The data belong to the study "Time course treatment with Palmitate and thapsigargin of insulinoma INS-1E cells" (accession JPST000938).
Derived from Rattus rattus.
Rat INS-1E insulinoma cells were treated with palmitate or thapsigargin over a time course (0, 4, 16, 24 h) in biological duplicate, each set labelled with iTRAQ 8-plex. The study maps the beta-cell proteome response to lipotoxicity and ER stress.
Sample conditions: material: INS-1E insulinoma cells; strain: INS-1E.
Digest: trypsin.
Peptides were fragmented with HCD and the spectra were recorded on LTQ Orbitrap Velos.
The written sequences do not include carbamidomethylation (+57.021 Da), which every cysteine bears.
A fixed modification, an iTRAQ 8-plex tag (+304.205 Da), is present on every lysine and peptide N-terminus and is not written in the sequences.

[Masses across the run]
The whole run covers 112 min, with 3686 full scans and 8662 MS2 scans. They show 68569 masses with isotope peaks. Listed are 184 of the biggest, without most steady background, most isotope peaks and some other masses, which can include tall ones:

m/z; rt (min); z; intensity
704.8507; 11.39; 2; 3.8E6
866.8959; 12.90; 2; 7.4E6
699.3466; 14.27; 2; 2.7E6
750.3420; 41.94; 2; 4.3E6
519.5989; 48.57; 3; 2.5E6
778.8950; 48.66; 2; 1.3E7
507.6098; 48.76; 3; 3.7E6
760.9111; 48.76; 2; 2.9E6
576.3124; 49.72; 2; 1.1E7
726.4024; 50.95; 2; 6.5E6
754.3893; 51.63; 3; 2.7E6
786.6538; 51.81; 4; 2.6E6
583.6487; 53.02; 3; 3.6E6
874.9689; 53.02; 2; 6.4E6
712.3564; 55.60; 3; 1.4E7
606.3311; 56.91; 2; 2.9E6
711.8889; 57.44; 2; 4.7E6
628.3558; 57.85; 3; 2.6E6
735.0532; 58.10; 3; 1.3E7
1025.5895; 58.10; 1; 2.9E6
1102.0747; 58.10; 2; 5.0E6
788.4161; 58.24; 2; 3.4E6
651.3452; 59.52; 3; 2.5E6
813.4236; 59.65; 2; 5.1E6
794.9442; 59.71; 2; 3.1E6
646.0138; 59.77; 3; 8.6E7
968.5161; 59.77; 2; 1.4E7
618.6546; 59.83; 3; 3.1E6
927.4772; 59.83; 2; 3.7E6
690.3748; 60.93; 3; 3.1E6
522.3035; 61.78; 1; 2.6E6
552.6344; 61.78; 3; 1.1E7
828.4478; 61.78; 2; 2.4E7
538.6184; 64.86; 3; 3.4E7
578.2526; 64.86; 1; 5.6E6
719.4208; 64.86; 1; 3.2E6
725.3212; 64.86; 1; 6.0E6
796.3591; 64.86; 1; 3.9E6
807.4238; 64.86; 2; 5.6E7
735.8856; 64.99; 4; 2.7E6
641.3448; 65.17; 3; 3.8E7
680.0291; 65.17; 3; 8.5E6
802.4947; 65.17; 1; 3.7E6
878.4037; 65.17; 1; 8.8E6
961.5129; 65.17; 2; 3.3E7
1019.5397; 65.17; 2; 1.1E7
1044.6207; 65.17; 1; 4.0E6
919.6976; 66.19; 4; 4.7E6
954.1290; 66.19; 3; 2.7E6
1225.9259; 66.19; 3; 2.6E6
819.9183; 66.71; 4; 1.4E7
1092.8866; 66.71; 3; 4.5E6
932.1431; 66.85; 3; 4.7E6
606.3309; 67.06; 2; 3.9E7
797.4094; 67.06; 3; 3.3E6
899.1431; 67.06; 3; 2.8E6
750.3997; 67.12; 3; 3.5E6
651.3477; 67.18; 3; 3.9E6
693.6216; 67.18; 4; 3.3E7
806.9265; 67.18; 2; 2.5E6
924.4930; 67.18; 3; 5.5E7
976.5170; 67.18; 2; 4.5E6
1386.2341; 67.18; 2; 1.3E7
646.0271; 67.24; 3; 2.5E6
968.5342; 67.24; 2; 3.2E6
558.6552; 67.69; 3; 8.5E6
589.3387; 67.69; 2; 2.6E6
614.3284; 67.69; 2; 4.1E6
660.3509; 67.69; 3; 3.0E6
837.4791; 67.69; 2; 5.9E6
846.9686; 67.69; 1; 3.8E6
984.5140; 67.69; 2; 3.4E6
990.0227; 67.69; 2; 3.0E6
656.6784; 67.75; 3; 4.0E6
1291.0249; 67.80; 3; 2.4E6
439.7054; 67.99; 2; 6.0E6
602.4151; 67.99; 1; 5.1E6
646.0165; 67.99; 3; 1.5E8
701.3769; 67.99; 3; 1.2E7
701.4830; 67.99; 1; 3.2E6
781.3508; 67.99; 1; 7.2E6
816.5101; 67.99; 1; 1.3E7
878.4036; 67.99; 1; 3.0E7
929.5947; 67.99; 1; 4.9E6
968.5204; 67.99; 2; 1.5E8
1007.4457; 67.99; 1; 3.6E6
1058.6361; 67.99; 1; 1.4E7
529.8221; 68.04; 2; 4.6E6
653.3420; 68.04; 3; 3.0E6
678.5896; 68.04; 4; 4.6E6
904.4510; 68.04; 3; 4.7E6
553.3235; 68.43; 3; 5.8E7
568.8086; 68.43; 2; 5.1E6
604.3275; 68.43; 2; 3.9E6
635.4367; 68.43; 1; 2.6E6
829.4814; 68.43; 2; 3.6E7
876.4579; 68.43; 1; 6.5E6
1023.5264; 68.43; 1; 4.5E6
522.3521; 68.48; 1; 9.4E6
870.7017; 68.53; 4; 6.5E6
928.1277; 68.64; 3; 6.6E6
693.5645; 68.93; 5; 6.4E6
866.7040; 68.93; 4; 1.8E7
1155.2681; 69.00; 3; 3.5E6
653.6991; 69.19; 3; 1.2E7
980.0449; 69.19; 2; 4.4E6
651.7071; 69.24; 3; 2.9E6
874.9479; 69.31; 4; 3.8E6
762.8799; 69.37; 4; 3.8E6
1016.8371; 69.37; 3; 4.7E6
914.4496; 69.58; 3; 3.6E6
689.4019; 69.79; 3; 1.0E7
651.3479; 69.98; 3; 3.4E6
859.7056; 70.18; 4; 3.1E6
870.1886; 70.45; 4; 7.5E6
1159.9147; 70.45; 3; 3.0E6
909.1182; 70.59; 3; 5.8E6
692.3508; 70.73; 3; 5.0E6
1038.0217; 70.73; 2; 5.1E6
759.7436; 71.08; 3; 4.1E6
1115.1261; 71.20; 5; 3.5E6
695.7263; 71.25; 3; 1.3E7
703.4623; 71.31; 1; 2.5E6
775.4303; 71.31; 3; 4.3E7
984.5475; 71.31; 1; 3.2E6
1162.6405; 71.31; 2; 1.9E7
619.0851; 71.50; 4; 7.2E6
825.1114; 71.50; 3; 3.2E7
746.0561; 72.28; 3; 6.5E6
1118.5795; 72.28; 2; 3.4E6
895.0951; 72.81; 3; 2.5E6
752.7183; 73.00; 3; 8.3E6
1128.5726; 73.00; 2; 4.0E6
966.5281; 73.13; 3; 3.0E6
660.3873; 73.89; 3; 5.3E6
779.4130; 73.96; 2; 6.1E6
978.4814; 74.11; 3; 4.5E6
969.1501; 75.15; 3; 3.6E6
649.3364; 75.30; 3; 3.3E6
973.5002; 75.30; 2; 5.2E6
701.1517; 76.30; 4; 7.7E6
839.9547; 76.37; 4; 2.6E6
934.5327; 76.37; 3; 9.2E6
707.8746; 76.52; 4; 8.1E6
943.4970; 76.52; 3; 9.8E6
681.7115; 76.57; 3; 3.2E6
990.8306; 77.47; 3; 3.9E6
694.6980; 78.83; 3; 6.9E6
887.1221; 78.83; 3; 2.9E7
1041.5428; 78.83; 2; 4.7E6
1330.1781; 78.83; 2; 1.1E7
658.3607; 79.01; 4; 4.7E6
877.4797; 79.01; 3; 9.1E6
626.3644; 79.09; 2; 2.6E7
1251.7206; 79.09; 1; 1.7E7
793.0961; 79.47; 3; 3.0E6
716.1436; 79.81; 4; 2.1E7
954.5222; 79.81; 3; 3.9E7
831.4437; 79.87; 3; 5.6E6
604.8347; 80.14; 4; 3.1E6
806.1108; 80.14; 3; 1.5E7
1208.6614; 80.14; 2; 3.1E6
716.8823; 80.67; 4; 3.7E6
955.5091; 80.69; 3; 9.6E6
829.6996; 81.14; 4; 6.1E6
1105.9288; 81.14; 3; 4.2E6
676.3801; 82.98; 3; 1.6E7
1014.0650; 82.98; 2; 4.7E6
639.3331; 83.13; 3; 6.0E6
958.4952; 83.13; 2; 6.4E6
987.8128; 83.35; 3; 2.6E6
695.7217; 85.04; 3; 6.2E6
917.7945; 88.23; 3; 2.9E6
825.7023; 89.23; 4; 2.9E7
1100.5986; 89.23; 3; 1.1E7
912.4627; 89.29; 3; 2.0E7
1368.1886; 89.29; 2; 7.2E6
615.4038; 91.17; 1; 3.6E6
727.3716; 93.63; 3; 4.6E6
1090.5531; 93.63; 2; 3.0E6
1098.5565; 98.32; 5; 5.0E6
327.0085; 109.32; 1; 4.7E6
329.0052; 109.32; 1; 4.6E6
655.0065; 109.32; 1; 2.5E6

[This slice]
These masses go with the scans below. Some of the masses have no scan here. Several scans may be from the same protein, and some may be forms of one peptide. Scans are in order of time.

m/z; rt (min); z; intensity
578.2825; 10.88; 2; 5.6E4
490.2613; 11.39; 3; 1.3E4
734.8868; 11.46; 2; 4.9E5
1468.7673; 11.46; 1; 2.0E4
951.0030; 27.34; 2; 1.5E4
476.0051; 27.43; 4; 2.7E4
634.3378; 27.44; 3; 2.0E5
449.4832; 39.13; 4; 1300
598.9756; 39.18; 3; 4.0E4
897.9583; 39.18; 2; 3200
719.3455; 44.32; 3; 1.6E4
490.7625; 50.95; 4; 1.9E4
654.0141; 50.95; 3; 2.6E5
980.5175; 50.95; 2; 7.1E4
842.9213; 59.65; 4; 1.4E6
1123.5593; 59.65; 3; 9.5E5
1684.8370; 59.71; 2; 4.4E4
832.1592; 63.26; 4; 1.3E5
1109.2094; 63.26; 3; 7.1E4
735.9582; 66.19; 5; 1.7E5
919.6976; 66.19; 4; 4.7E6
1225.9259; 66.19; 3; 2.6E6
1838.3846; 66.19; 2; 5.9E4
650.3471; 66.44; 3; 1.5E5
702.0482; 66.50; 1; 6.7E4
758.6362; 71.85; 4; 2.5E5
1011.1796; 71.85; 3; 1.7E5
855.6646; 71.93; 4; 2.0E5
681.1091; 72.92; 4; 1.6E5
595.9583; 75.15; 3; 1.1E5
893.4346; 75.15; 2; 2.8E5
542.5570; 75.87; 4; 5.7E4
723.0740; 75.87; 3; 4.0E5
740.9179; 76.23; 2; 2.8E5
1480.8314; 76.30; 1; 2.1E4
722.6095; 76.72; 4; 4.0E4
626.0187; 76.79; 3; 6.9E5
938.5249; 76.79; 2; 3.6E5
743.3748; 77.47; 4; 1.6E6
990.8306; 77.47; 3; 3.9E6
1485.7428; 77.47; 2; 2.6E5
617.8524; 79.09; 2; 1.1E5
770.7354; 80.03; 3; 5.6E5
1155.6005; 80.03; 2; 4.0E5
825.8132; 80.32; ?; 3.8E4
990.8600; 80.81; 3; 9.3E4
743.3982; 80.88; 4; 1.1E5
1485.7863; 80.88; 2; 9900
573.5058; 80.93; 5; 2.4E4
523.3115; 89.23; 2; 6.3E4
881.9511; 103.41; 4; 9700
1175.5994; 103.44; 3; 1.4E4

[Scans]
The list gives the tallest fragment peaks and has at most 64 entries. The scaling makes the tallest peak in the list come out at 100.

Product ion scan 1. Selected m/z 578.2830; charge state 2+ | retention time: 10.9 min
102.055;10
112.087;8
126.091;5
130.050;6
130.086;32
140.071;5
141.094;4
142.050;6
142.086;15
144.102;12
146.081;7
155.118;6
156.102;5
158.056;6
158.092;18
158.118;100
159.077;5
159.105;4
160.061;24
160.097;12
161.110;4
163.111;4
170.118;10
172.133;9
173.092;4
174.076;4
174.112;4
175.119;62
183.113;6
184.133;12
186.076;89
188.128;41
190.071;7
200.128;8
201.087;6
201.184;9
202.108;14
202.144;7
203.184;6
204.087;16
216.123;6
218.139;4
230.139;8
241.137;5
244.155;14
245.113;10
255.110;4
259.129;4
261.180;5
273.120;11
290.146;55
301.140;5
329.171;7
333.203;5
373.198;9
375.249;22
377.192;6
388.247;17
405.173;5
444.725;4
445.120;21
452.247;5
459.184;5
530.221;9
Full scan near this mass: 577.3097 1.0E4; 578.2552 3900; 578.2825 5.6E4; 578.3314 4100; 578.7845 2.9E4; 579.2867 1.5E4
Fragment matches:
| m/z | ion |
|---|---|
| 102.06 | Imm-E |
| 112.09 | Imm-R-NH3 |
| 158.09 | y1-NH3 |
| 175.12 | y1 |
| 273.12 | y2-NH3 |
| 290.15 | y2 |
| 405.17 | y3 |
| 452.25 | b1 |
Putative peptide: M(ox)VAEDDR
Confidence in the match: 0.99

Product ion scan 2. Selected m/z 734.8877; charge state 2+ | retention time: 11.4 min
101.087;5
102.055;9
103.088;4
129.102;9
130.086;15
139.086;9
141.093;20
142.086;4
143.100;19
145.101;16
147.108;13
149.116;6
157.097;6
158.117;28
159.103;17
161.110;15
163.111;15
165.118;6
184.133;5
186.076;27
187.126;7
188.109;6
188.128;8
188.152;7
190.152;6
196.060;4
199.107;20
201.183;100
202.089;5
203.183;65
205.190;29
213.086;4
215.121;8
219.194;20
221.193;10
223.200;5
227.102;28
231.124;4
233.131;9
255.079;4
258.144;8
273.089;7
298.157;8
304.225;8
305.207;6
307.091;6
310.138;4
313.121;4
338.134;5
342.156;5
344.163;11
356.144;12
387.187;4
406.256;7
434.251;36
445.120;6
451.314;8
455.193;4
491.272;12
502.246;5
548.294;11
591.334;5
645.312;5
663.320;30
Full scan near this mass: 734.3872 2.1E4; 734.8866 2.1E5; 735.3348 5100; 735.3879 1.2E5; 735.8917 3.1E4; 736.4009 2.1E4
Fragment matches:
| m/z | ion |
|---|---|
| 102.06 | Imm-E |
| 305.21 | intact tag |
| 406.26 | a1 |
| 434.25 | b1 |
| 451.31 | y1 |
| 491.27 | b2 |
| 548.29 | b3 |
| 645.31 | b4-H2O |
| 663.32 | b4 |
Putative peptide: EGGDPEEK
Confidence in the match: 0.90

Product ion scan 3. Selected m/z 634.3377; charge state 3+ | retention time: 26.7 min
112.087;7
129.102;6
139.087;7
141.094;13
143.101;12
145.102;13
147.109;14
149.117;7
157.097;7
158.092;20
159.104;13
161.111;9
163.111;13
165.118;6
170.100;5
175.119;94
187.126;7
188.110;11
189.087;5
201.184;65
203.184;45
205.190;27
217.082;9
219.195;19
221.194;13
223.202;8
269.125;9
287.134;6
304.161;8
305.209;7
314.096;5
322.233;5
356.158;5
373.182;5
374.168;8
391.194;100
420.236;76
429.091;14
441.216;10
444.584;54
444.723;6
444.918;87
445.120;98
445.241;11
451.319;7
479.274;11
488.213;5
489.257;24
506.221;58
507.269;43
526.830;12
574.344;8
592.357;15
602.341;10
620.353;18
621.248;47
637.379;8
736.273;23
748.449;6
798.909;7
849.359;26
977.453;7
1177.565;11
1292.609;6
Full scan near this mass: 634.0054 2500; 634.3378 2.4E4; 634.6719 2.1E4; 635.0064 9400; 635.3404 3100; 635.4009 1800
Fragment matches:
| m/z | ion |
|---|---|
| 112.09 | Imm-R-NH3 |
| 158.09 | y1-NH3 |
| 175.12 | y1 |
| 189.09 | internal SE-CO |
| 217.08 | internal SE |
| 287.13 | y2-NH3 |
| 304.16 | y2 |
| 305.21 | intact tag |
| 373.18 | y3-H2O |
| 374.17 | y3-NH3 |
| 391.19 | y3 |
| 420.24 | b1 |
| 479.27 | a2 |
| 488.21 | y4-H2O |
| 489.26 | b2-H2O |
| 506.22 | y4 |
| 507.27 | b2 |
| 526.83 | b4^2 |
| 592.36 | a3 |
| 602.34 | b3-H2O |
| 620.35 | b3 |
| 621.25 | y5 |
| 736.27 | y6 |
| 849.36 | y7 |
Putative peptide: DSIKLDDDSER
Confidence in the match: 0.99

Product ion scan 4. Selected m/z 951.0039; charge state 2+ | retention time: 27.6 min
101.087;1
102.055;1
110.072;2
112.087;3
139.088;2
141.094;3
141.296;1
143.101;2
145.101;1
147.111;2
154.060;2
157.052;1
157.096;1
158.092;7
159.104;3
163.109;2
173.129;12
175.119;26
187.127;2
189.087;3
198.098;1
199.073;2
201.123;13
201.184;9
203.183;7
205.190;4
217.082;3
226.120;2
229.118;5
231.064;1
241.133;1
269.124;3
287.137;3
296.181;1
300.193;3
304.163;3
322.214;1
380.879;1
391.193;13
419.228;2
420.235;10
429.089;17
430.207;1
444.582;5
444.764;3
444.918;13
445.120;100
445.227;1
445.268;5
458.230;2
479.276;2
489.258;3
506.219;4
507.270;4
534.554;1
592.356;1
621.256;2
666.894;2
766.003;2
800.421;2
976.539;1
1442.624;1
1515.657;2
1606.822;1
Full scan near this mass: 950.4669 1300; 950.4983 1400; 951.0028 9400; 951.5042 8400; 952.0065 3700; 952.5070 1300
Same neutral mass as scan 3, in a different charge state. The peaks in common include scan 3's b1, b2, y1, y2, y3, y4 and y5.
Fragment matches:
| m/z | ion |
|---|---|
| 102.06 | Imm-E |
| 112.09 | Imm-R-NH3 |
| 158.09 | y1-NH3 |
| 175.12 | y1 |
| 287.14 | y2-NH3 |
| 304.16 | y2 |
| 391.19 | y3 |
| 420.24 | b1 |
| 479.28 | a2 |
| 489.26 | b2-H2O |
| 506.22 | y4 |
| 507.27 | b2 |
| 592.36 | a3 |
| 621.26 | y5 |
Putative peptide: DSIKLDDDSER
Confidence in the match: 0.99

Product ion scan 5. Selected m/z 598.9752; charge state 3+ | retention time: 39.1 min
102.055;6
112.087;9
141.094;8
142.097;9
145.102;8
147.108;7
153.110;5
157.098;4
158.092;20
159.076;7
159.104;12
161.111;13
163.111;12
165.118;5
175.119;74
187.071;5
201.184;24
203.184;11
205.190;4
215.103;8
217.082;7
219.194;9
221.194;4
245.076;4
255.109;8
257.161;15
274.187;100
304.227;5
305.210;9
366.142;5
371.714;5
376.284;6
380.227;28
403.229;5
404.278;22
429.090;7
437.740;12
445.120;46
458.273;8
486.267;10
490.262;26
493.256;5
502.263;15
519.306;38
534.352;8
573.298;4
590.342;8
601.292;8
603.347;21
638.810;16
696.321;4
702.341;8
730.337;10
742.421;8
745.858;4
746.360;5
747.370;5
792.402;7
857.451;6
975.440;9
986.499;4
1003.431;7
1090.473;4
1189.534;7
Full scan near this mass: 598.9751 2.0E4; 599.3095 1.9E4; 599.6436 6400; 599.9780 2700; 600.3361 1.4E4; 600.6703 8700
Fragment matches:
| m/z | ion |
|---|---|
| 102.06 | Imm-E |
| 112.09 | Imm-R-NH3 |
| 158.09 | y1-NH3 |
| 159.08 | internal AS |
| 175.12 | y1 |
| 187.07 | internal DA |
| 217.08 | internal SE |
| 245.08 | internal DE |
| 257.16 | y2-NH3 |
| 274.19 | y2 |
| 305.21 | intact tag |
| 371.71 | y6-NH3^2 |
| 376.28 | a1 |
| 380.23 | y6^2 |
| 403.23 | y3 |
| 404.28 | b1 |
| 437.74 | y7^2 |
| 486.27 | internal RISE |
| 490.26 | y4 |
| 493.26 | y8-H2O^2 |
| 502.26 | y8^2 |
| 519.31 | b2 |
| 590.34 | b3 |
| 603.35 | y5 |
| 638.81 | y11^2 |
| 696.32 | y12^2 |
| 742.42 | y6-NH3 |
| 792.40 | b5 |
| 857.45 | y7-NH3 |
| 986.50 | y8-NH3 |
Putative peptide: VDASDEDRISEVR
Confidence in the match: 0.99

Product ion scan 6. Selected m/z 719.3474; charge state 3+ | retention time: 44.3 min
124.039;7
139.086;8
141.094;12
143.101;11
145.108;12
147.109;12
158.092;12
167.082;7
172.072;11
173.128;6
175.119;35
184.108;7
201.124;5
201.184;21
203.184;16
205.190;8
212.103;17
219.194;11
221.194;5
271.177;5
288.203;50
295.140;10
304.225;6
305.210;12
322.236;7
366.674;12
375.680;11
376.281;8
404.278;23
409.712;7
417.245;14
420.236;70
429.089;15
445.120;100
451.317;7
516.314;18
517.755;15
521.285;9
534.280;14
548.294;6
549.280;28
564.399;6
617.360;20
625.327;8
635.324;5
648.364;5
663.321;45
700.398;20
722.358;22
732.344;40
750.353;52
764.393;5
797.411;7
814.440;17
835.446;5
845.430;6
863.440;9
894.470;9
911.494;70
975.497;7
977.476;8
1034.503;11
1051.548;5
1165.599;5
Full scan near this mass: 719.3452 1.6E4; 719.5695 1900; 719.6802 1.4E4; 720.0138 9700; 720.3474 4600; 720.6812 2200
Fragment matches:
| m/z | ion |
|---|---|
| 158.09 | y1-NH3 |
| 172.07 | internal NG |
| 173.13 | internal SI-CO |
| 175.12 | y1 |
| 184.11 | internal PN-CO |
| 201.12 | internal SI |
| 212.10 | internal PN |
| 271.18 | y2-NH3 |
| 288.20 | y2 |
| 305.21 | intact tag |
| 417.25 | y3 |
| 420.24 | b1 |
| 516.31 | y4 |
| 521.29 | a2 |
| 549.28 | b2 |
| 617.36 | y5 |
| 635.32 | a3 |
| 663.32 | b3 |
| 700.40 | y6-CH4SO |
| 722.36 | a4 |
| 732.34 | b4-H2O |
| 750.35 | b4 |
| 764.39 | y6 |
| 814.44 | y7-CH4SO |
| 835.45 | a5 |
| 845.43 | b5-H2O |
| 863.44 | b5 |
| 911.49 | y8-CH4SO |
| 975.50 | y8 |
| 977.48 | b6 |
| 1034.50 | b7 |
Putative peptide: DENSINGM(ox)PNM(ox)TVELR
Confidence in the match: 0.99

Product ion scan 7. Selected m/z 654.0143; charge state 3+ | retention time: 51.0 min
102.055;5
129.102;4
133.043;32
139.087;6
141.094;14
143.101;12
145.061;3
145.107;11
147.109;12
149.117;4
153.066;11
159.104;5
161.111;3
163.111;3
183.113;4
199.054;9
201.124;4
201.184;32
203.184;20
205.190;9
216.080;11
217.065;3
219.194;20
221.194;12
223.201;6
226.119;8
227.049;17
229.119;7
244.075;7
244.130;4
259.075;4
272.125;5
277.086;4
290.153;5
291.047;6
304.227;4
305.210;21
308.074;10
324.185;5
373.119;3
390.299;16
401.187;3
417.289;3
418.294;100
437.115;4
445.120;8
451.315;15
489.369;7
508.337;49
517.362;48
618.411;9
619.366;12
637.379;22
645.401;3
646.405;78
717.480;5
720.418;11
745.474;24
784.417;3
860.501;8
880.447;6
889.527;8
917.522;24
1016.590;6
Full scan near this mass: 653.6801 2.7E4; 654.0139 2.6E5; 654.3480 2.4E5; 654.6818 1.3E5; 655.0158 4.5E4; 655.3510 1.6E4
Fragment matches:
| m/z | ion |
|---|---|
| 102.06 | Imm-E |
| 133.04 | Imm-C(cam) |
| 201.12 | internal VE-CO |
| 229.12 | internal VE |
| 259.08 | internal M(ox)E-H2O |
| 272.13 | internal VN(deam)G |
| 277.09 | internal M(ox)E |
| 305.21 | intact tag |
| 308.07 | internal CM(ox) |
| 390.30 | a1 |
| 418.29 | b1 |
| 437.12 | internal CM(ox)E |
| 451.32 | y1 |
| 489.37 | a2 |
| 508.34 | y2 |
| 517.36 | b2 |
| 618.41 | a3 |
| 619.37 | y3-H2O |
| 637.38 | y3 |
| 646.41 | b3 |
| 717.48 | a4 |
| 720.42 | y4-CH4SO |
| 745.47 | b4 |
| 784.42 | y4 |
| 860.50 | b5 |
| 880.45 | y5-CH4SO |
| 889.53 | a6 |
| 917.52 | b6 |
| 1016.59 | b7 |
Putative peptide: IVEVN(deam)GVCM(ox)EGK
Confidence in the match: 0.90

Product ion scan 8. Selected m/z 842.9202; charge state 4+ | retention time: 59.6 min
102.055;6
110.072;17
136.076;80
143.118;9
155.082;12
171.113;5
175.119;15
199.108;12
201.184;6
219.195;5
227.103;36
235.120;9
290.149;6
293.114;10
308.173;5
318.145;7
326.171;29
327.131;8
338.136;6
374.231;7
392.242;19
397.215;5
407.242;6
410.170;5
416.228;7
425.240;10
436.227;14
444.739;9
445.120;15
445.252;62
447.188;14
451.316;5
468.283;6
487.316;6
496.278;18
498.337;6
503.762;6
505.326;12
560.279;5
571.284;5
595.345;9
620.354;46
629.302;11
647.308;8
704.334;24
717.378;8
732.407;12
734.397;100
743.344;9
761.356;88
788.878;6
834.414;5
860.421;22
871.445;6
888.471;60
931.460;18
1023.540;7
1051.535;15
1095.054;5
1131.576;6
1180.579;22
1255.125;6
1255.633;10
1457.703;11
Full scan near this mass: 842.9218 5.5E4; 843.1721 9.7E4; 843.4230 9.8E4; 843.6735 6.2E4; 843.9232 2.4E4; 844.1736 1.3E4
Fragment matches:
| m/z | ion |
|---|---|
| 102.06 | Imm-E |
| 110.07 | Imm-H |
| 136.08 | Imm-Y |
| 143.12 | internal VA-CO |
| 155.08 | internal PG |
| 171.11 | internal VA |
| 175.12 | y1 |
| 199.11 | internal EP-CO |
| 227.10 | internal EP |
| 235.12 | internal HP |
| 293.11 | internal YE |
| 308.17 | internal AVH |
| 318.15 | internal PGY |
| 326.17 | internal PEV |
| 327.13 | internal DNP |
| 392.24 | b1 |
| 407.24 | internal VAVH |
| 425.24 | internal PEVV |
| 445.25 | y4 |
| 447.19 | internal PGYE |
| 487.32 | b2-H2O |
| 496.28 | internal PEVVA |
| 505.33 | b2 |
| 560.28 | y5 |
| 595.35 | internal PEVVAV |
| 620.35 | b3 |
| 629.30 | y6-H2O |
| 647.31 | y6 |
| 704.33 | y7 |
| 717.38 | b4-NH3 |
| 734.40 | b4 |
| 743.34 | y8-H2O |
| 761.36 | y8 |
| 788.88 | y17-H2O^2 |
| 860.42 | y9 |
| 871.45 | b6-NH3 |
| 888.47 | b6 |
| 931.46 | y10 |
| 1023.54 | a7 |
| 1051.54 | b7 |
| 1095.05 | y23^2 |
| 1131.58 | y12 |
| 1180.58 | b8 |
| 1255.13 | b22^2 |
| 1255.63 | b22^2 iso1 |
| 1457.70 | y16 |
Putative peptide: SIDNPGYEPEVVAVHPGGDTVAVGGSDGNVR
Confidence in the match: 0.99

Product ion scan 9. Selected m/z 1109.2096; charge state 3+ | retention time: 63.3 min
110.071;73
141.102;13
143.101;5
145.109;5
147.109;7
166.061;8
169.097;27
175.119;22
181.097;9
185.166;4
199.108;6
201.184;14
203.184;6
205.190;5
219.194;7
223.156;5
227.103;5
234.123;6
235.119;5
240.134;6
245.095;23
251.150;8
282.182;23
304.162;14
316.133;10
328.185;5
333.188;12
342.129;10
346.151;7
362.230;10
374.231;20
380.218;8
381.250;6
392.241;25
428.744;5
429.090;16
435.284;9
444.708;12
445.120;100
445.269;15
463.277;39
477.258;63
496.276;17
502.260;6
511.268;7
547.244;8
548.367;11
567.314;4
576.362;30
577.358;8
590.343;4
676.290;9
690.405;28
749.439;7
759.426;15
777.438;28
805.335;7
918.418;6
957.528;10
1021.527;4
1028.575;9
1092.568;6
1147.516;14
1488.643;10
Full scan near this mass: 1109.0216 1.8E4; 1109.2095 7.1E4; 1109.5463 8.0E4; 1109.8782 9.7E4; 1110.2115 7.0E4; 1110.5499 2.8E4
Fragment matches:
| m/z | ion |
|---|---|
| 110.07 | Imm-H |
| 141.10 | internal AP-CO |
| 169.10 | internal AP |
| 175.12 | y1 |
| 199.11 | internal PE-CO |
| 223.16 | internal IH-CO |
| 227.10 | internal PE |
| 235.12 | internal HP |
| 240.13 | internal APA |
| 245.10 | internal PM(ox) |
| 251.15 | internal IH |
| 282.18 | internal PAL |
| 304.16 | y2 |
| 316.13 | internal PM(ox)A |
| 328.19 | internal LVD |
| 342.13 | internal PED |
| 381.25 | internal PALV |
| 392.24 | b1 |
| 435.28 | a2 |
| 445.27 | b2-H2O |
| 463.28 | b2 |
| 496.28 | internal PALVD |
| 547.24 | y4 |
| 548.37 | a3 |
| 576.36 | b3 |
| 577.36 | b3 iso1 |
| 676.29 | y5 |
| 690.41 | b4 |
| 749.44 | a5 |
| 759.43 | b5-H2O |
| 777.44 | b5 |
| 805.34 | y6 |
| 918.42 | y7 |
| 957.53 | b7-CH4SO |
| 1021.53 | b7 |
| 1028.58 | b8-CH4SO |
| 1092.57 | b8 |
| 1147.52 | y9 |
| 1488.64 | y12 |
Putative peptide: SAINSPM(ox)APALVDIHPEDTQLEENEER
Confidence in the match: 0.99

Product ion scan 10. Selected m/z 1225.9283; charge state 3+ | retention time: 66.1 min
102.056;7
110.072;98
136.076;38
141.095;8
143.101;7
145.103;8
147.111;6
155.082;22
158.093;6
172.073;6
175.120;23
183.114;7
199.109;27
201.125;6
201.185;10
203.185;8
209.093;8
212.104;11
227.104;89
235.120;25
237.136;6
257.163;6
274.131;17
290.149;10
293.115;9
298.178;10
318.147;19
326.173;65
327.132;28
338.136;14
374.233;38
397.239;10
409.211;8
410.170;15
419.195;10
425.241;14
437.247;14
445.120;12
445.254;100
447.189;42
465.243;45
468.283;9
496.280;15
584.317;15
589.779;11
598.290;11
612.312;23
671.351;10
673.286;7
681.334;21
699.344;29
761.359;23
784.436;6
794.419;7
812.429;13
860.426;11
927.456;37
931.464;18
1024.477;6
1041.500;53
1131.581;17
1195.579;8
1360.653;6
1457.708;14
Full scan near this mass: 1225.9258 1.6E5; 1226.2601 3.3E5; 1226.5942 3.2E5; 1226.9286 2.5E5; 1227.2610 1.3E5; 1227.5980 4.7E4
Compared with scan 8, the neutral mass is about 307.11 Da heavier. Recurring here: that scan's y1, y4, y8, y9, y10, y12 and y16. Shifted by that mass: that scan's b1 to 699.34 (b3 here), b2 to 812.43 (b4 here), b3 to 927.46 (b5 here), b4 to 1041.50 (b6 here), b6 to 1195.58 (b8 here).
Fragment matches:
| m/z | ion |
|---|---|
| 102.06 | Imm-E |
| 110.07 | Imm-H |
| 136.08 | Imm-Y |
| 155.08 | internal PG |
| 158.09 | y1-NH3 |
| 172.07 | internal GN |
| 175.12 | y1 |
| 183.11 | internal SI-H2O |
| 199.11 | internal EP-CO |
| 201.13 | internal SI |
| 209.09 | internal EP-H2O |
| 212.10 | internal NP |
| 227.10 | internal EP |
| 235.12 | internal HP |
| 237.14 | internal VH |
| 257.16 | y2-NH3 |
| 293.12 | internal YE |
| 318.15 | internal PGY |
| 326.17 | internal PEV |
| 327.13 | internal DNP |
| 425.24 | internal PEVV |
| 437.25 | a1 |
| 445.25 | y4 |
| 447.19 | internal PGYE |
| 465.24 | b1 |
| 496.28 | internal PEVVA |
| 584.32 | a2 |
| 612.31 | b2 |
| 671.35 | a3 |
| 673.29 | internal PGYEPE |
| 681.33 | b3-H2O |
| 699.34 | b3 |
| 761.36 | y8 |
| 784.44 | a4 |
| 794.42 | b4-H2O |
| 812.43 | b4 |
| 860.43 | y9 |
| 927.46 | b5 |
| 931.46 | y10 |
| 1024.48 | b6-NH3 |
| 1041.50 | b6 |
| 1131.58 | y12 |
| 1195.58 | b8 |
| 1360.65 | y15 |
| 1457.71 | y16 |
Putative peptide: CFSIDNPGYEPEVVAVHPGGDTVAVGGSDGNVR
Confidence in the match: 0.90

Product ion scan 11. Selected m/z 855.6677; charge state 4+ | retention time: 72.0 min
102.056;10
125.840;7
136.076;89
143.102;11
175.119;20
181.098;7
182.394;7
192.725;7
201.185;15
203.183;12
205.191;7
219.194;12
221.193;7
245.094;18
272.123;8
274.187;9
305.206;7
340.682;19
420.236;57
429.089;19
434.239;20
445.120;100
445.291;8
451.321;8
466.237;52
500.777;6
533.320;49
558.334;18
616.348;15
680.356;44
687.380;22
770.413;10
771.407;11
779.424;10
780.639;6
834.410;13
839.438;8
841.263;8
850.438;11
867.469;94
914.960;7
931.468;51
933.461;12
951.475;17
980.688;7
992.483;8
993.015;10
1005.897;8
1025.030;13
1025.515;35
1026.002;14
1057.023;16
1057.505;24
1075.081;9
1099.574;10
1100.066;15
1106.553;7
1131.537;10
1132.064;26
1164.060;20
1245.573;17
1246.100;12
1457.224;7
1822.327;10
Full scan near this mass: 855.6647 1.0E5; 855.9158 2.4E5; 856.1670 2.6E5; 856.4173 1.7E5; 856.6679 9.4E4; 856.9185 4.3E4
Fragment matches:
| m/z | ion |
|---|---|
| 102.06 | Imm-E |
| 136.08 | Imm-Y |
| 175.12 | y1 |
| 272.12 | internal VGD |
| 274.19 | y2 |
| 420.24 | b1 |
| 434.24 | y8-CH4SO^2 |
| 466.24 | y8^2 |
| 533.32 | b2 |
| 558.33 | y5 |
| 687.38 | y6 |
| 770.41 | y7-CH4SO |
| 834.41 | y7 |
| 867.47 | y8-CH4SO |
| 931.47 | y8 |
| 992.48 | b15^2 |
| 1026.00 | y17-H2O^2 |
| 1057.02 | b16^2 |
| 1106.55 | b17^2 |
Putative peptide: DLMVGDEASELRSM(diox)LEVNYPM(ox)ENGIVR
Confidence in the match: 0.20
Not ruled out: DLM(diox)VGDEASELRSMLEVNYPM(ox)ENGIVR, 0.15

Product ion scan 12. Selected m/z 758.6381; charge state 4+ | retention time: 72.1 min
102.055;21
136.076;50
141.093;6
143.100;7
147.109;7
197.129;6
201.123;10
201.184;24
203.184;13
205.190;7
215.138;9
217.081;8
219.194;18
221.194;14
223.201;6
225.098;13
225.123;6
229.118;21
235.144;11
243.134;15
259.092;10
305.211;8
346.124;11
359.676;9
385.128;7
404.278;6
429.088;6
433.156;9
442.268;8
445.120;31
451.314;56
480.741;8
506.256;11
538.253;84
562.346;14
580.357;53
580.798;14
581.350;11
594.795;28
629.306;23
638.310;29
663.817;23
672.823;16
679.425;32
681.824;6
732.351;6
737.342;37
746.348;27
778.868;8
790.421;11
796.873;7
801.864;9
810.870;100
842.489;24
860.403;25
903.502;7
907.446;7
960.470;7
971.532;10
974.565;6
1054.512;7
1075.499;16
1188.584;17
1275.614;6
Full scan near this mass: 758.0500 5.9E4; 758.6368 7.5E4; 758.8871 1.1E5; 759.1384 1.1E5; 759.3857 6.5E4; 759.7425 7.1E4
Fragment matches:
| m/z | ion |
|---|---|
| 102.06 | Imm-E |
| 136.08 | Imm-Y |
| 201.12 | internal IS |
| 215.14 | internal EL-CO |
| 217.08 | internal SE |
| 225.12 | internal EL-H2O |
| 229.12 | internal DI |
| 243.13 | internal EL |
| 259.09 | internal EE |
| 305.21 | intact tag |
| 346.12 | internal SEE |
| 359.68 | b3^2 |
| 433.16 | internal SSEE |
| 442.27 | b1 |
| 451.31 | y1 |
| 480.74 | b5^2 |
| 538.25 | b6^2 |
| 562.35 | y2-H2O |
| 580.36 | y2 |
| 581.35 | y2 iso1 |
| 594.80 | b7^2 |
| 629.31 | b8-H2O^2 |
| 638.31 | b8^2 |
| 672.82 | b9-H2O^2 |
| 679.43 | y3 |
| 681.82 | b9^2 |
| 737.34 | b10-H2O^2 |
| 746.35 | b10^2 |
| 801.86 | b11-H2O^2 |
| 810.87 | b11^2 |
| 842.49 | y4 |
| 860.40 | b12^2 |
| 960.47 | b5 |
| 971.53 | y5 |
| 1075.50 | b6 |
| 1188.58 | b7 |
| 1275.61 | b8 |
Putative peptide: HM(ox)ELEDISSEEVVELEYVEK
Confidence in the match: 0.99

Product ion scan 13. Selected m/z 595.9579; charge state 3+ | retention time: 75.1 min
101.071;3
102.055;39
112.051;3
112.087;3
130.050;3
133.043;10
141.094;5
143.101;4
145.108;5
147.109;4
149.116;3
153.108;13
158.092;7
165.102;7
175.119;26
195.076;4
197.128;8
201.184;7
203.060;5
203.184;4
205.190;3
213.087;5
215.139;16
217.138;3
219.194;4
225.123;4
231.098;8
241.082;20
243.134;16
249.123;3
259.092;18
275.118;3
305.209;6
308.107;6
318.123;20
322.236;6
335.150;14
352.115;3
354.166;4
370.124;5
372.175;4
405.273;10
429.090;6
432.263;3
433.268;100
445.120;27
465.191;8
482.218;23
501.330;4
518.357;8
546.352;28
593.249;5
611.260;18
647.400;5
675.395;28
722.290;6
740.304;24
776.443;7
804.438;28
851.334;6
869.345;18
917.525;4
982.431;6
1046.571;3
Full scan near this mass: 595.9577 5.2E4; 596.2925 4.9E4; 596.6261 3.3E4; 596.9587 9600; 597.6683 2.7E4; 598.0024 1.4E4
Fragment matches:
| m/z | ion |
|---|---|
| 101.07 | Imm-Q |
| 102.06 | Imm-E |
| 112.09 | Imm-R-NH3 |
| 133.04 | Imm-C(cam) |
| 158.09 | y1-NH3 |
| 175.12 | y1 |
| 215.14 | internal LE-CO |
| 225.12 | internal LE-H2O |
| 231.10 | internal EE-CO |
| 241.08 | internal EE-H2O |
| 243.13 | internal LE |
| 259.09 | internal EE |
| 305.21 | intact tag |
| 308.11 | internal FC |
| 318.12 | y2-NH3 |
| 335.15 | y2 |
| 354.17 | internal LEE-H2O |
| 372.18 | internal LEE |
| 405.27 | a1 |
| 433.27 | b1 |
| 465.19 | y3-NH3 |
| 482.22 | y3 |
| 518.36 | a2 |
| 546.35 | b2 |
| 593.25 | y4-H2O |
| 611.26 | y4 |
| 647.40 | a3 |
| 675.40 | b3 |
| 722.29 | y5-H2O |
| 740.30 | y5 |
| 776.44 | a4 |
| 804.44 | b4 |
| 851.33 | y6-H2O |
| 869.35 | y6 |
| 917.53 | b5 |
| 982.43 | y7 |
| 1046.57 | b6 |
Putative peptide: QLEELEEEFCR
Confidence in the match: 0.99

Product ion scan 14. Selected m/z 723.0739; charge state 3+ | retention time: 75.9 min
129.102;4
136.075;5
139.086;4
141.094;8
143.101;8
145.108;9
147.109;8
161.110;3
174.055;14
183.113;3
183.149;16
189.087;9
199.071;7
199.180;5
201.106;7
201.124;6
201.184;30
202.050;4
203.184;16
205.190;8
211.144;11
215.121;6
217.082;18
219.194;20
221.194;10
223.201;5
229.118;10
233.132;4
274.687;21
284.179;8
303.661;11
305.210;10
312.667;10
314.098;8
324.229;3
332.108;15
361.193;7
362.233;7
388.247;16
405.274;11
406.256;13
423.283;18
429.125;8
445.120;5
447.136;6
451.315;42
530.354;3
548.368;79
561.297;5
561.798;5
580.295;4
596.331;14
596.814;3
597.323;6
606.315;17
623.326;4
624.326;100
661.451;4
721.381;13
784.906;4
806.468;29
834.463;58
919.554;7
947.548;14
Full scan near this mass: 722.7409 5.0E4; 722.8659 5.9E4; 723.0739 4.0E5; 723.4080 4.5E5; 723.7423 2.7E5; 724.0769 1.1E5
Fragment matches:
| m/z | ion |
|---|---|
| 183.15 | internal PL-CO |
| 189.09 | internal DT-CO |
| 199.07 | internal DT-H2O |
| 201.12 | internal LD-CO |
| 211.14 | internal PL |
| 217.08 | internal DT |
| 229.12 | internal LD |
| 274.69 | y2^2 |
| 305.21 | intact tag |
| 314.10 | internal DTD-H2O |
| 324.23 | internal PLI |
| 332.11 | internal DTD |
| 406.26 | b1 |
| 447.14 | internal DTDD |
| 451.32 | y1 |
| 530.35 | y2-H2O |
| 548.37 | y2 |
| 596.33 | a2 |
| 606.32 | b2-H2O |
| 624.33 | b2 |
| 661.45 | y3 |
| 721.38 | b3 |
| 806.47 | a4 |
| 834.46 | b4 |
| 919.55 | a5 |
| 947.55 | b5 |
Putative peptide: TW(diox)PLILDTDDLPK
Confidence in the match: 0.90

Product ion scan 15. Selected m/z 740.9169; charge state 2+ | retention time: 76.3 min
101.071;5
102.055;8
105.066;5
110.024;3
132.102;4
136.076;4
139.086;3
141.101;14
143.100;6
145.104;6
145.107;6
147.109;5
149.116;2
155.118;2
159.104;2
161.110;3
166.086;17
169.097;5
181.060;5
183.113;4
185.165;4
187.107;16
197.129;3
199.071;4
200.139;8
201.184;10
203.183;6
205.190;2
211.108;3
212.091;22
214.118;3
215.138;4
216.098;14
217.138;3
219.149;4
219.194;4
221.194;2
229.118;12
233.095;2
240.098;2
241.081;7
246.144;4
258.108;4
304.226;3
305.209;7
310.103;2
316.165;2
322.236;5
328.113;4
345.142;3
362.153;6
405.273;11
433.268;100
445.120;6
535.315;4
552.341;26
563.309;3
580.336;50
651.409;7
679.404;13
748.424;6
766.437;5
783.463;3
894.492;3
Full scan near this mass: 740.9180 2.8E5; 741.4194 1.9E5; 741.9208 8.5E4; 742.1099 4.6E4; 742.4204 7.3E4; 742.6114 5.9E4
Fragment matches:
| m/z | ion |
|---|---|
| 101.07 | Imm-Q |
| 102.06 | Imm-E |
| 132.10 | y1 |
| 169.10 | internal VS-H2O |
| 187.11 | internal VS |
| 214.12 | internal VN |
| 216.10 | internal SQ |
| 229.12 | y2-NH3 |
| 240.10 | internal QE-H2O |
| 246.14 | y2 |
| 258.11 | internal QE |
| 305.21 | intact tag |
| 345.14 | internal SQE |
| 405.27 | a1 |
| 433.27 | b1 |
| 552.34 | a2 |
| 563.31 | b2-NH3 |
| 580.34 | b2 |
| 651.41 | a3 |
| 679.40 | b3 |
| 748.42 | b4-H2O |
| 766.44 | b4 |
| 894.49 | b5 |
Putative peptide: QFVSQELVNL
Confidence in the match: 0.99

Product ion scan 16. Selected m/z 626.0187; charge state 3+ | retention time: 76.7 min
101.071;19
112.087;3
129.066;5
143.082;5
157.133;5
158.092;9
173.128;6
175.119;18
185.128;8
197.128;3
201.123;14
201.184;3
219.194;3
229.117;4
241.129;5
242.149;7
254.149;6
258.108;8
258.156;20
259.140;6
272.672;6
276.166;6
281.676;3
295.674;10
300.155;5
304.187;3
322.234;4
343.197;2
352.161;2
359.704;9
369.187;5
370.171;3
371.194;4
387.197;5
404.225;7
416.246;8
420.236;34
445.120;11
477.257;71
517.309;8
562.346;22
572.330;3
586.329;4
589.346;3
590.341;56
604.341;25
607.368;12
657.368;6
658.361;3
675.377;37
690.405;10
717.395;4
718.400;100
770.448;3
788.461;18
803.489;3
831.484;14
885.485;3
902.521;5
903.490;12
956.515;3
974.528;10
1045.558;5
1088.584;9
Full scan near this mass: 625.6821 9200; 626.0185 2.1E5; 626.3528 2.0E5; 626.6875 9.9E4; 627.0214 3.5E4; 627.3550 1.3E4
Fragment matches:
| m/z | ion |
|---|---|
| 101.07 | Imm-Q |
| 112.09 | Imm-R-NH3 |
| 143.08 | internal AA |
| 157.13 | internal LA-CO |
| 158.09 | y1-NH3 |
| 173.13 | internal SL-CO |
| 175.12 | y1 |
| 185.13 | internal LA |
| 201.12 | internal SL |
| 229.12 | internal DI |
| 242.15 | internal LQ |
| 258.11 | internal AAD |
| 258.16 | y2-H2O |
| 259.14 | y2-NH3 |
| 276.17 | y2 |
| 300.16 | internal ADI |
| 343.20 | internal LQT |
| 371.19 | internal LAAD |
| 387.20 | y3-NH3 |
| 404.23 | y3 |
| 420.24 | b1 |
| 477.26 | b2 |
| 517.31 | y4 |
| 562.35 | a3 |
| 572.33 | b3-H2O |
| 586.33 | y5-H2O |
| 590.34 | b3 |
| 604.34 | y5 |
| 657.37 | y6-H2O |
| 658.36 | y6-H2O iso1 |
| 675.38 | y6 |
| 690.41 | a4 |
| 718.40 | b4 |
| 770.45 | y7-H2O |
| 788.46 | y7 |
| 803.49 | a5 |
| 831.48 | b5 |
| 885.49 | b6-NH3 |
| 902.52 | b6 |
| 903.49 | y8 |
| 974.53 | y9 |
| 1045.56 | y10 |
| 1088.58 | b8 |
Putative peptide: DGLQLAADIASLQTR
Confidence in the match: 0.99

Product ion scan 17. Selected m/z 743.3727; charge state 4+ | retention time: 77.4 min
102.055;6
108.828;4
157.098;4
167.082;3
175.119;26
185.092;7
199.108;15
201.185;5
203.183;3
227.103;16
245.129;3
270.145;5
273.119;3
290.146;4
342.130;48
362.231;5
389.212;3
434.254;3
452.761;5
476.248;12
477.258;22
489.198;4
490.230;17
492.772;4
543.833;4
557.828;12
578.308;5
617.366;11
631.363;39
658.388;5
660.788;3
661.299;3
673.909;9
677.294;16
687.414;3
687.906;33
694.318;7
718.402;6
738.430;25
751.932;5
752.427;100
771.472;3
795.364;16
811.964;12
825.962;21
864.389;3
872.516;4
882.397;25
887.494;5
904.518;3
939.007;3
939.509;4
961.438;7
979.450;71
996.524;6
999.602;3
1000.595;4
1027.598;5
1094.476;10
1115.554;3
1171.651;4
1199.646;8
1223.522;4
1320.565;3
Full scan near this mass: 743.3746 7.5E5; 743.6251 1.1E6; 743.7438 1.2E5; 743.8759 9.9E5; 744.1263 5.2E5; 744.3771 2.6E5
Fragment matches:
| m/z | ion |
|---|---|
| 102.06 | Imm-E |
| 157.10 | internal PS-CO |
| 167.08 | internal PS-H2O |
| 175.12 | y1 |
| 185.09 | internal PS |
| 199.11 | internal PE-CO |
| 227.10 | internal PE |
| 245.13 | internal FP |
| 273.12 | y2-NH3 |
| 290.15 | y2 |
| 342.13 | internal PED |
| 362.23 | b1 |
| 389.21 | y3 |
| 452.76 | b6^2 |
| 476.25 | y4 |
| 477.26 | b2 |
| 489.20 | internal FPED |
| 490.23 | y8^2 |
| 492.77 | b7-NH3^2 |
| 557.83 | b8^2 |
| 578.31 | b3 |
| 631.36 | b9^2 |
| 660.79 | y11^2 |
| 661.30 | y11^2 iso1 |
| 677.29 | y5-NH3 |
| 687.91 | b10^2 |
| 694.32 | y5 |
| 752.43 | b11^2 |
| 795.36 | y6 |
| 825.96 | b12^2 |
| 864.39 | y7-H2O |
| 882.40 | y7 |
| 887.49 | b6-NH3 |
| 904.52 | b6 |
| 939.01 | b14^2 |
| 939.51 | b14^2 iso1 |
| 961.44 | y8-H2O |
| 979.45 | y8 |
| 996.52 | b15^2 |
| 1094.48 | y9 |
| 1223.52 | y10 |
| 1320.57 | y11 |
Putative peptide: GDTVARPLFLEFPEDPSTW(diox)SVDR
Confidence in the match: 0.90

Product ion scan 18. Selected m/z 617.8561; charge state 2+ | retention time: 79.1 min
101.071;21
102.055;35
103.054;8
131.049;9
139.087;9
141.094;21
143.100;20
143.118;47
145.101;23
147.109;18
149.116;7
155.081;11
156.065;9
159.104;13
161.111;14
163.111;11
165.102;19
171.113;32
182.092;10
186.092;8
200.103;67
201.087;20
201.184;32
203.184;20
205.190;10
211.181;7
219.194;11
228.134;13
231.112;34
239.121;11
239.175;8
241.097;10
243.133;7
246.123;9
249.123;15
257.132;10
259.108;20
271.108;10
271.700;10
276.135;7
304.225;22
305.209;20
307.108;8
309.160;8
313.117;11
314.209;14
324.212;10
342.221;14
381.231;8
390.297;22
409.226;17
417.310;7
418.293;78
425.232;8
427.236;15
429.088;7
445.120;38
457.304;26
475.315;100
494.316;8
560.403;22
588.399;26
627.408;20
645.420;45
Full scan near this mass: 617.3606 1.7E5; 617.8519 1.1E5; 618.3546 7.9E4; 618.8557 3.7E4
Fragment matches: nothing assigned
Putative peptide: no reliable match

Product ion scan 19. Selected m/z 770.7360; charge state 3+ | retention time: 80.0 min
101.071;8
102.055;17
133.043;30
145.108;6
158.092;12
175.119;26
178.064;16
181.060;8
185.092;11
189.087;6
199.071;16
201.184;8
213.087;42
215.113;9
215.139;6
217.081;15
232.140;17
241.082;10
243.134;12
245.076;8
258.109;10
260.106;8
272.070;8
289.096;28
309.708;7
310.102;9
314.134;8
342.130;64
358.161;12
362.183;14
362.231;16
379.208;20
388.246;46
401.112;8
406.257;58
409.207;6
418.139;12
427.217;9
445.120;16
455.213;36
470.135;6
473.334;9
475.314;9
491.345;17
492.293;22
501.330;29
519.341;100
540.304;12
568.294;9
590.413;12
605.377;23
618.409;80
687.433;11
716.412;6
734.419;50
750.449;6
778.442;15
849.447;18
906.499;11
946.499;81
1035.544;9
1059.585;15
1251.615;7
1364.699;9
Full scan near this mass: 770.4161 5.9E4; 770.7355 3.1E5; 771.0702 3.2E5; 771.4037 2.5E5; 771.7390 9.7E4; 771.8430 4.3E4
Fragment matches:
| m/z | ion |
|---|---|
| 101.07 | Imm-Q |
| 102.06 | Imm-E |
| 133.04 | Imm-C(cam) |
| 158.09 | y1-NH3 |
| 175.12 | y1 |
| 185.09 | internal PD-CO |
| 189.09 | internal ES-CO |
| 199.07 | internal ES-H2O |
| 213.09 | internal PD |
| 215.11 | y2-NH3 |
| 215.14 | internal EL-CO |
| 217.08 | internal ES |
| 232.14 | y2 |
| 243.13 | internal EL |
| 245.08 | internal DE |
| 258.11 | internal QE |
| 260.11 | internal VC |
| 289.10 | internal CQ |
| 342.13 | internal PDE |
| 358.16 | internal DEL |
| 362.18 | y3-NH3 |
| 379.21 | y3 |
| 406.26 | b1 |
| 418.14 | internal CQE |
| 427.22 | internal SELP |
| 455.21 | internal ELPD |
| 491.35 | a2 |
| 492.29 | y4 |
| 501.33 | b2-H2O |
| 519.34 | b2 |
| 568.29 | internal PDELL |
| 590.41 | a3 |
| 605.38 | y5 |
| 618.41 | b3 |
| 716.41 | y6-H2O |
| 734.42 | y6 |
| 750.45 | a4 |
| 778.44 | b4 |
| 849.45 | y7 |
| 906.50 | b5 |
| 946.50 | y8 |
| 1035.54 | b6 |
| 1059.59 | y9 |
| 1251.62 | b8 |
| 1364.70 | b9 |
Putative peptide: TIVCQESELPDELLFGR
Confidence in the match: 0.99

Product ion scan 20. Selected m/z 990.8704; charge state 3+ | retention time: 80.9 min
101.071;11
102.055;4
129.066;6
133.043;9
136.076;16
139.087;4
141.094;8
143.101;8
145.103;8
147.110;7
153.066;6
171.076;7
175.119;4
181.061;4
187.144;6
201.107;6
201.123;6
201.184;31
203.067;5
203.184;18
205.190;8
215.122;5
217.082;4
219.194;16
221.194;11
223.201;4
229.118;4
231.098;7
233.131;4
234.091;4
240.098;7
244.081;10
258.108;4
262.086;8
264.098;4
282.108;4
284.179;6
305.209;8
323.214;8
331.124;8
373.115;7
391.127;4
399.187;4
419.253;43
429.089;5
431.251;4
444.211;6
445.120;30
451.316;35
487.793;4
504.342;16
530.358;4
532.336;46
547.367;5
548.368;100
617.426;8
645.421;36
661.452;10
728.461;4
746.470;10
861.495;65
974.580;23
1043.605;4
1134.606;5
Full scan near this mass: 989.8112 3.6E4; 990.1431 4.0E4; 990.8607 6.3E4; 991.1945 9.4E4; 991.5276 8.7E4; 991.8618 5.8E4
Fragment matches:
| m/z | ion |
|---|---|
| 101.07 | Imm-Q |
| 102.06 | Imm-E |
| 133.04 | Imm-C(cam) |
| 201.12 | internal LS |
| 203.07 | internal SD |
| 217.08 | internal TD |
| 229.12 | internal DI |
| 231.10 | internal TE |
| 234.09 | internal CT-CO |
| 240.10 | internal EQ-H2O |
| 258.11 | internal EQ |
| 262.09 | internal CT |
| 305.21 | intact tag |
| 331.12 | internal SDQ |
| 373.12 | internal CTE-H2O |
| 391.13 | internal CTE |
| 419.25 | b1 |
| 444.21 | internal LSDQ |
| 451.32 | y1 |
| 504.34 | a2 |
| 530.36 | y2-H2O |
| 532.34 | b2 |
| 548.37 | y2 |
| 617.43 | a3 |
| 645.42 | b3 |
| 661.45 | y3 |
| 728.46 | b4-H2O |
| 746.47 | b4 |
| 861.50 | b5 |
| 974.58 | b6 |
| 1134.61 | b7 |
Putative peptide: NLITDICTEQCTLSDQLLPK
Confidence in the match: 0.90

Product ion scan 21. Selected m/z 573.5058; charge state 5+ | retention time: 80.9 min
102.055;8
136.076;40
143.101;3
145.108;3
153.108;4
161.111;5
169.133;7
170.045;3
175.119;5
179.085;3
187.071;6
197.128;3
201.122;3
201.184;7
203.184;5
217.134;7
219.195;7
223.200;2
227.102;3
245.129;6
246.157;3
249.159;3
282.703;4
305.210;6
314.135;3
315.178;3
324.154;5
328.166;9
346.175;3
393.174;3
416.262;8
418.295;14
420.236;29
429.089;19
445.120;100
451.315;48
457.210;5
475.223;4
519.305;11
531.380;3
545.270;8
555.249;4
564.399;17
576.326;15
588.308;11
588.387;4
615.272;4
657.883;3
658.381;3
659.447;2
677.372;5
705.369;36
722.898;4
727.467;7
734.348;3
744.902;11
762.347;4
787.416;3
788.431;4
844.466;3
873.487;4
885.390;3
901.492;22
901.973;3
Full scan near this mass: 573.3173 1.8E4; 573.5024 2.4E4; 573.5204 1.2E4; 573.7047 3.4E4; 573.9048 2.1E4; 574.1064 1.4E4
Fragment matches:
| m/z | ion |
|---|---|
| 102.06 | Imm-E |
| 136.08 | Imm-Y |
| 169.13 | internal PV-CO |
| 187.07 | internal GE |
| 197.13 | internal PV |
| 217.13 | internal PF-CO |
| 227.10 | internal EP |
| 245.13 | internal PF |
| 282.70 | y2^2 |
| 305.21 | intact tag |
| 314.14 | internal PES |
| 324.15 | internal EPP |
| 328.17 | internal PFT-H2O |
| 346.18 | internal PFT |
| 420.24 | b1 |
| 451.32 | y1 |
| 475.22 | internal PFTE |
| 519.31 | b2 |
| 564.40 | y2 |
| 576.33 | b3 |
| 615.27 | internal PPESFG |
| 677.37 | a4 |
| 705.37 | b4 |
| 727.47 | y3 |
| 744.90 | y10^2 |
| 873.49 | a6 |
| 901.49 | b6 |
Putative peptide: DVGEPVPFTEPPESFGFYIK
Confidence in the match: 0.90

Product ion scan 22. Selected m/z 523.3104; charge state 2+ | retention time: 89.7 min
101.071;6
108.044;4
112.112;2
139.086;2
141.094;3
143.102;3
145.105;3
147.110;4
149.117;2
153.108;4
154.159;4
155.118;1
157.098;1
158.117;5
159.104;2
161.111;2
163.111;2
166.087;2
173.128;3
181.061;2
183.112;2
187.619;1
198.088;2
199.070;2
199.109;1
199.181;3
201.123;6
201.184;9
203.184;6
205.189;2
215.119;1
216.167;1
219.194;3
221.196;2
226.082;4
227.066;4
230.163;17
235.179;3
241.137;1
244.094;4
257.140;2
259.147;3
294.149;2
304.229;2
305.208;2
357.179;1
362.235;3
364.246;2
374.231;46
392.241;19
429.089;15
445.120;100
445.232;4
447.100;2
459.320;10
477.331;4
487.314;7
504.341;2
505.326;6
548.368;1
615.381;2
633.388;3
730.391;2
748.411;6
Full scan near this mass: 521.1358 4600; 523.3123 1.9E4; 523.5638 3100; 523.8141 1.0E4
Fragment matches: nothing assigned
Putative peptide: no peptide assigned

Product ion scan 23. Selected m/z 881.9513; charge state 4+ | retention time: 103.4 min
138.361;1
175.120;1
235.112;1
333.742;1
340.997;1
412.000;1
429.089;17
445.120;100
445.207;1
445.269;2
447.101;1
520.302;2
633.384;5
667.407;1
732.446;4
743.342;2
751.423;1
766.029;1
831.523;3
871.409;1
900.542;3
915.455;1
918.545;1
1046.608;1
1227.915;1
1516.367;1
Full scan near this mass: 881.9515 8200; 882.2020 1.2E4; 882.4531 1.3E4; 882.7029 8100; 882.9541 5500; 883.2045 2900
Fragment matches:
| m/z | ion |
|---|---|
| 175.12 | y1 |
| 520.30 | b2 |
| 633.38 | b3 |
| 732.45 | b4 |
| 743.34 | y5 |
| 831.52 | b5 |
| 871.41 | y6 |
| 900.54 | b6-H2O |
| 918.55 | b6 |
Putative peptide: NTLVVSFADLEQFNQQLSTTIQEEFYR
Confidence in the match: 0.90

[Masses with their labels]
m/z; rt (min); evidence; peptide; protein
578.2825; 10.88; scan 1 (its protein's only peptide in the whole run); M(ox)VAEDDR; Mon2 (rests on one peptide)
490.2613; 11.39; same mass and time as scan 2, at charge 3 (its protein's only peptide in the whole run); EGGDPEEK; Mmtag2 (rests on one peptide)
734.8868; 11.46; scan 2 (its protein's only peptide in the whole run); EGGDPEEK; Mmtag2 (rests on one peptide)
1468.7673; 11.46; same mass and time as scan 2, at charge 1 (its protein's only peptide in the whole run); EGGDPEEK; Mmtag2 (rests on one peptide)
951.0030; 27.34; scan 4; DSIKLDDDSER; Cand1
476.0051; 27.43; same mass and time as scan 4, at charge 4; DSIKLDDDSER; Cand1
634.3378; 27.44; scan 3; DSIKLDDDSER; Cand1
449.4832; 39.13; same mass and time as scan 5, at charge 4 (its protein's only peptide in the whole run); VDASDEDRISEVR; Synj1 (rests on one peptide)
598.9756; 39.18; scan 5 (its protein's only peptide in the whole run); VDASDEDRISEVR; Synj1 (rests on one peptide)
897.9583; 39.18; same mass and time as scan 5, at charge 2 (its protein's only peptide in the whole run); VDASDEDRISEVR; Synj1 (rests on one peptide)
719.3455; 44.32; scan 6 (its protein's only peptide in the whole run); DENSINGM(ox)PNM(ox)TVELR; Agl (rests on one peptide)
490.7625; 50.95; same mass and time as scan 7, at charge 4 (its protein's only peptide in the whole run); IVEVN(deam)GVCM(ox)EGK; Nherf1 (rests on one peptide)
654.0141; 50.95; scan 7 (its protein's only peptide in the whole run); IVEVN(deam)GVCM(ox)EGK; Nherf1 (rests on one peptide)
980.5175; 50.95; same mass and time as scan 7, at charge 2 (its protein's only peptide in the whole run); IVEVN(deam)GVCM(ox)EGK; Nherf1 (rests on one peptide)
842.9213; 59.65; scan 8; SIDNPGYEPEVVAVHPGGDTVAVGGSDGNVR; Wdr1
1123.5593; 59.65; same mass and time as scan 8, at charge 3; SIDNPGYEPEVVAVHPGGDTVAVGGSDGNVR; Wdr1
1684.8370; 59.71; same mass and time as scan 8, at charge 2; SIDNPGYEPEVVAVHPGGDTVAVGGSDGNVR; Wdr1
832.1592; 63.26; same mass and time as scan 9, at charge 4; SAINSPM(ox)APALVDIHPEDTQLEENEER; Parvin, beta (Predicted) (A6HTB6)
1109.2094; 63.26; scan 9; SAINSPM(ox)APALVDIHPEDTQLEENEER; Parvin, beta (Predicted) (A6HTB6)
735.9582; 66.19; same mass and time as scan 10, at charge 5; CFSIDNPGYEPEVVAVHPGGDTVAVGGSDGNVR; Wdr1
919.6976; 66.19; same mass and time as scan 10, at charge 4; CFSIDNPGYEPEVVAVHPGGDTVAVGGSDGNVR; Wdr1
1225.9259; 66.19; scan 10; CFSIDNPGYEPEVVAVHPGGDTVAVGGSDGNVR; Wdr1
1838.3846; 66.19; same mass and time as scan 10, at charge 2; CFSIDNPGYEPEVVAVHPGGDTVAVGGSDGNVR; Wdr1
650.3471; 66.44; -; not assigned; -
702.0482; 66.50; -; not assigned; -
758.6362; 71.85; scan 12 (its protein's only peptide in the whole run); HM(ox)ELEDISSEEVVELEYVEK; Wdr12 (rests on one peptide)
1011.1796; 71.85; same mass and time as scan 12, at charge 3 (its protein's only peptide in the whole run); HM(ox)ELEDISSEEVVELEYVEK; Wdr12 (rests on one peptide)
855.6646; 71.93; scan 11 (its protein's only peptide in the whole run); DLMVGDEASELRSM(diox)LEVNYPM(ox)ENGIVR (only a guess); Actr2, if the peptide is right (rests on one peptide)
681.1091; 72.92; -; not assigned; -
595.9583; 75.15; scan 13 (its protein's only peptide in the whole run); QLEELEEEFCR; Arhgef1 (rests on one peptide)
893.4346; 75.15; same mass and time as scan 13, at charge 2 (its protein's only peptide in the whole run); QLEELEEEFCR; Arhgef1 (rests on one peptide)
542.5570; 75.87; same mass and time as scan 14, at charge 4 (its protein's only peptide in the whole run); TW(diox)PLILDTDDLPK; Dip2c (rests on one peptide)
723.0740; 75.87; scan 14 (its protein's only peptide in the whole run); TW(diox)PLILDTDDLPK; Dip2c (rests on one peptide)
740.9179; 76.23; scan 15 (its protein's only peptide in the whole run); QFVSQELVNL; Abhd17b (rests on one peptide)
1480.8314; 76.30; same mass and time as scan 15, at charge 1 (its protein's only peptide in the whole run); QFVSQELVNL; Abhd17b (rests on one peptide)
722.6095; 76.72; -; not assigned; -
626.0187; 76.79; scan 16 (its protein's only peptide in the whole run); DGLQLAADIASLQTR; Ccdc115 (rests on one peptide)
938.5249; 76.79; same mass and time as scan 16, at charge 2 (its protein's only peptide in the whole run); DGLQLAADIASLQTR; Ccdc115 (rests on one peptide)
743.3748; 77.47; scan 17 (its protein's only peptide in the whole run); GDTVARPLFLEFPEDPSTW(diox)SVDR; Gaa (rests on one peptide)
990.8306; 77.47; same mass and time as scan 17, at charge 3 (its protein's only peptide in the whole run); GDTVARPLFLEFPEDPSTW(diox)SVDR; Gaa (rests on one peptide)
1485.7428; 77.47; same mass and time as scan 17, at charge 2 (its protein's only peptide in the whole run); GDTVARPLFLEFPEDPSTW(diox)SVDR; Gaa (rests on one peptide)
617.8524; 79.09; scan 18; not assigned; -
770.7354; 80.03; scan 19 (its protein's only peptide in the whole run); TIVCQESELPDELLFGR; Lancl2 (rests on one peptide)
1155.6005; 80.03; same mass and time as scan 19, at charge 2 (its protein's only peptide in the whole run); TIVCQESELPDELLFGR; Lancl2 (rests on one peptide)
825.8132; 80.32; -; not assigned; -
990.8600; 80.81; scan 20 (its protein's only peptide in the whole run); NLITDICTEQCTLSDQLLPK; Nckap1 (rests on one peptide)
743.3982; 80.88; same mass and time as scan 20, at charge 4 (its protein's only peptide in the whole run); NLITDICTEQCTLSDQLLPK; Nckap1 (rests on one peptide)
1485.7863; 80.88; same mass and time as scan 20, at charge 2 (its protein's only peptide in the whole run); NLITDICTEQCTLSDQLLPK; Nckap1 (rests on one peptide)
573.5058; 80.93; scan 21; DVGEPVPFTEPPESFGFYIK; Lrpprc
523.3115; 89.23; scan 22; not assigned; -
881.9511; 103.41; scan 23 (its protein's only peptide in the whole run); NTLVVSFADLEQFNQQLSTTIQEEFYR; Mcm6 (rests on one peptide)
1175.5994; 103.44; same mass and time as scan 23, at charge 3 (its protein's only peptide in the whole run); NTLVVSFADLEQFNQQLSTTIQEEFYR; Mcm6 (rests on one peptide)

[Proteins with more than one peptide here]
- Scans 8 and 10: 2 peptides of WD repeat-containing protein 1 (Wdr1, Q5RKI0, Rattus norvegicus). These scans cover residues 438-470 of its 606 residues.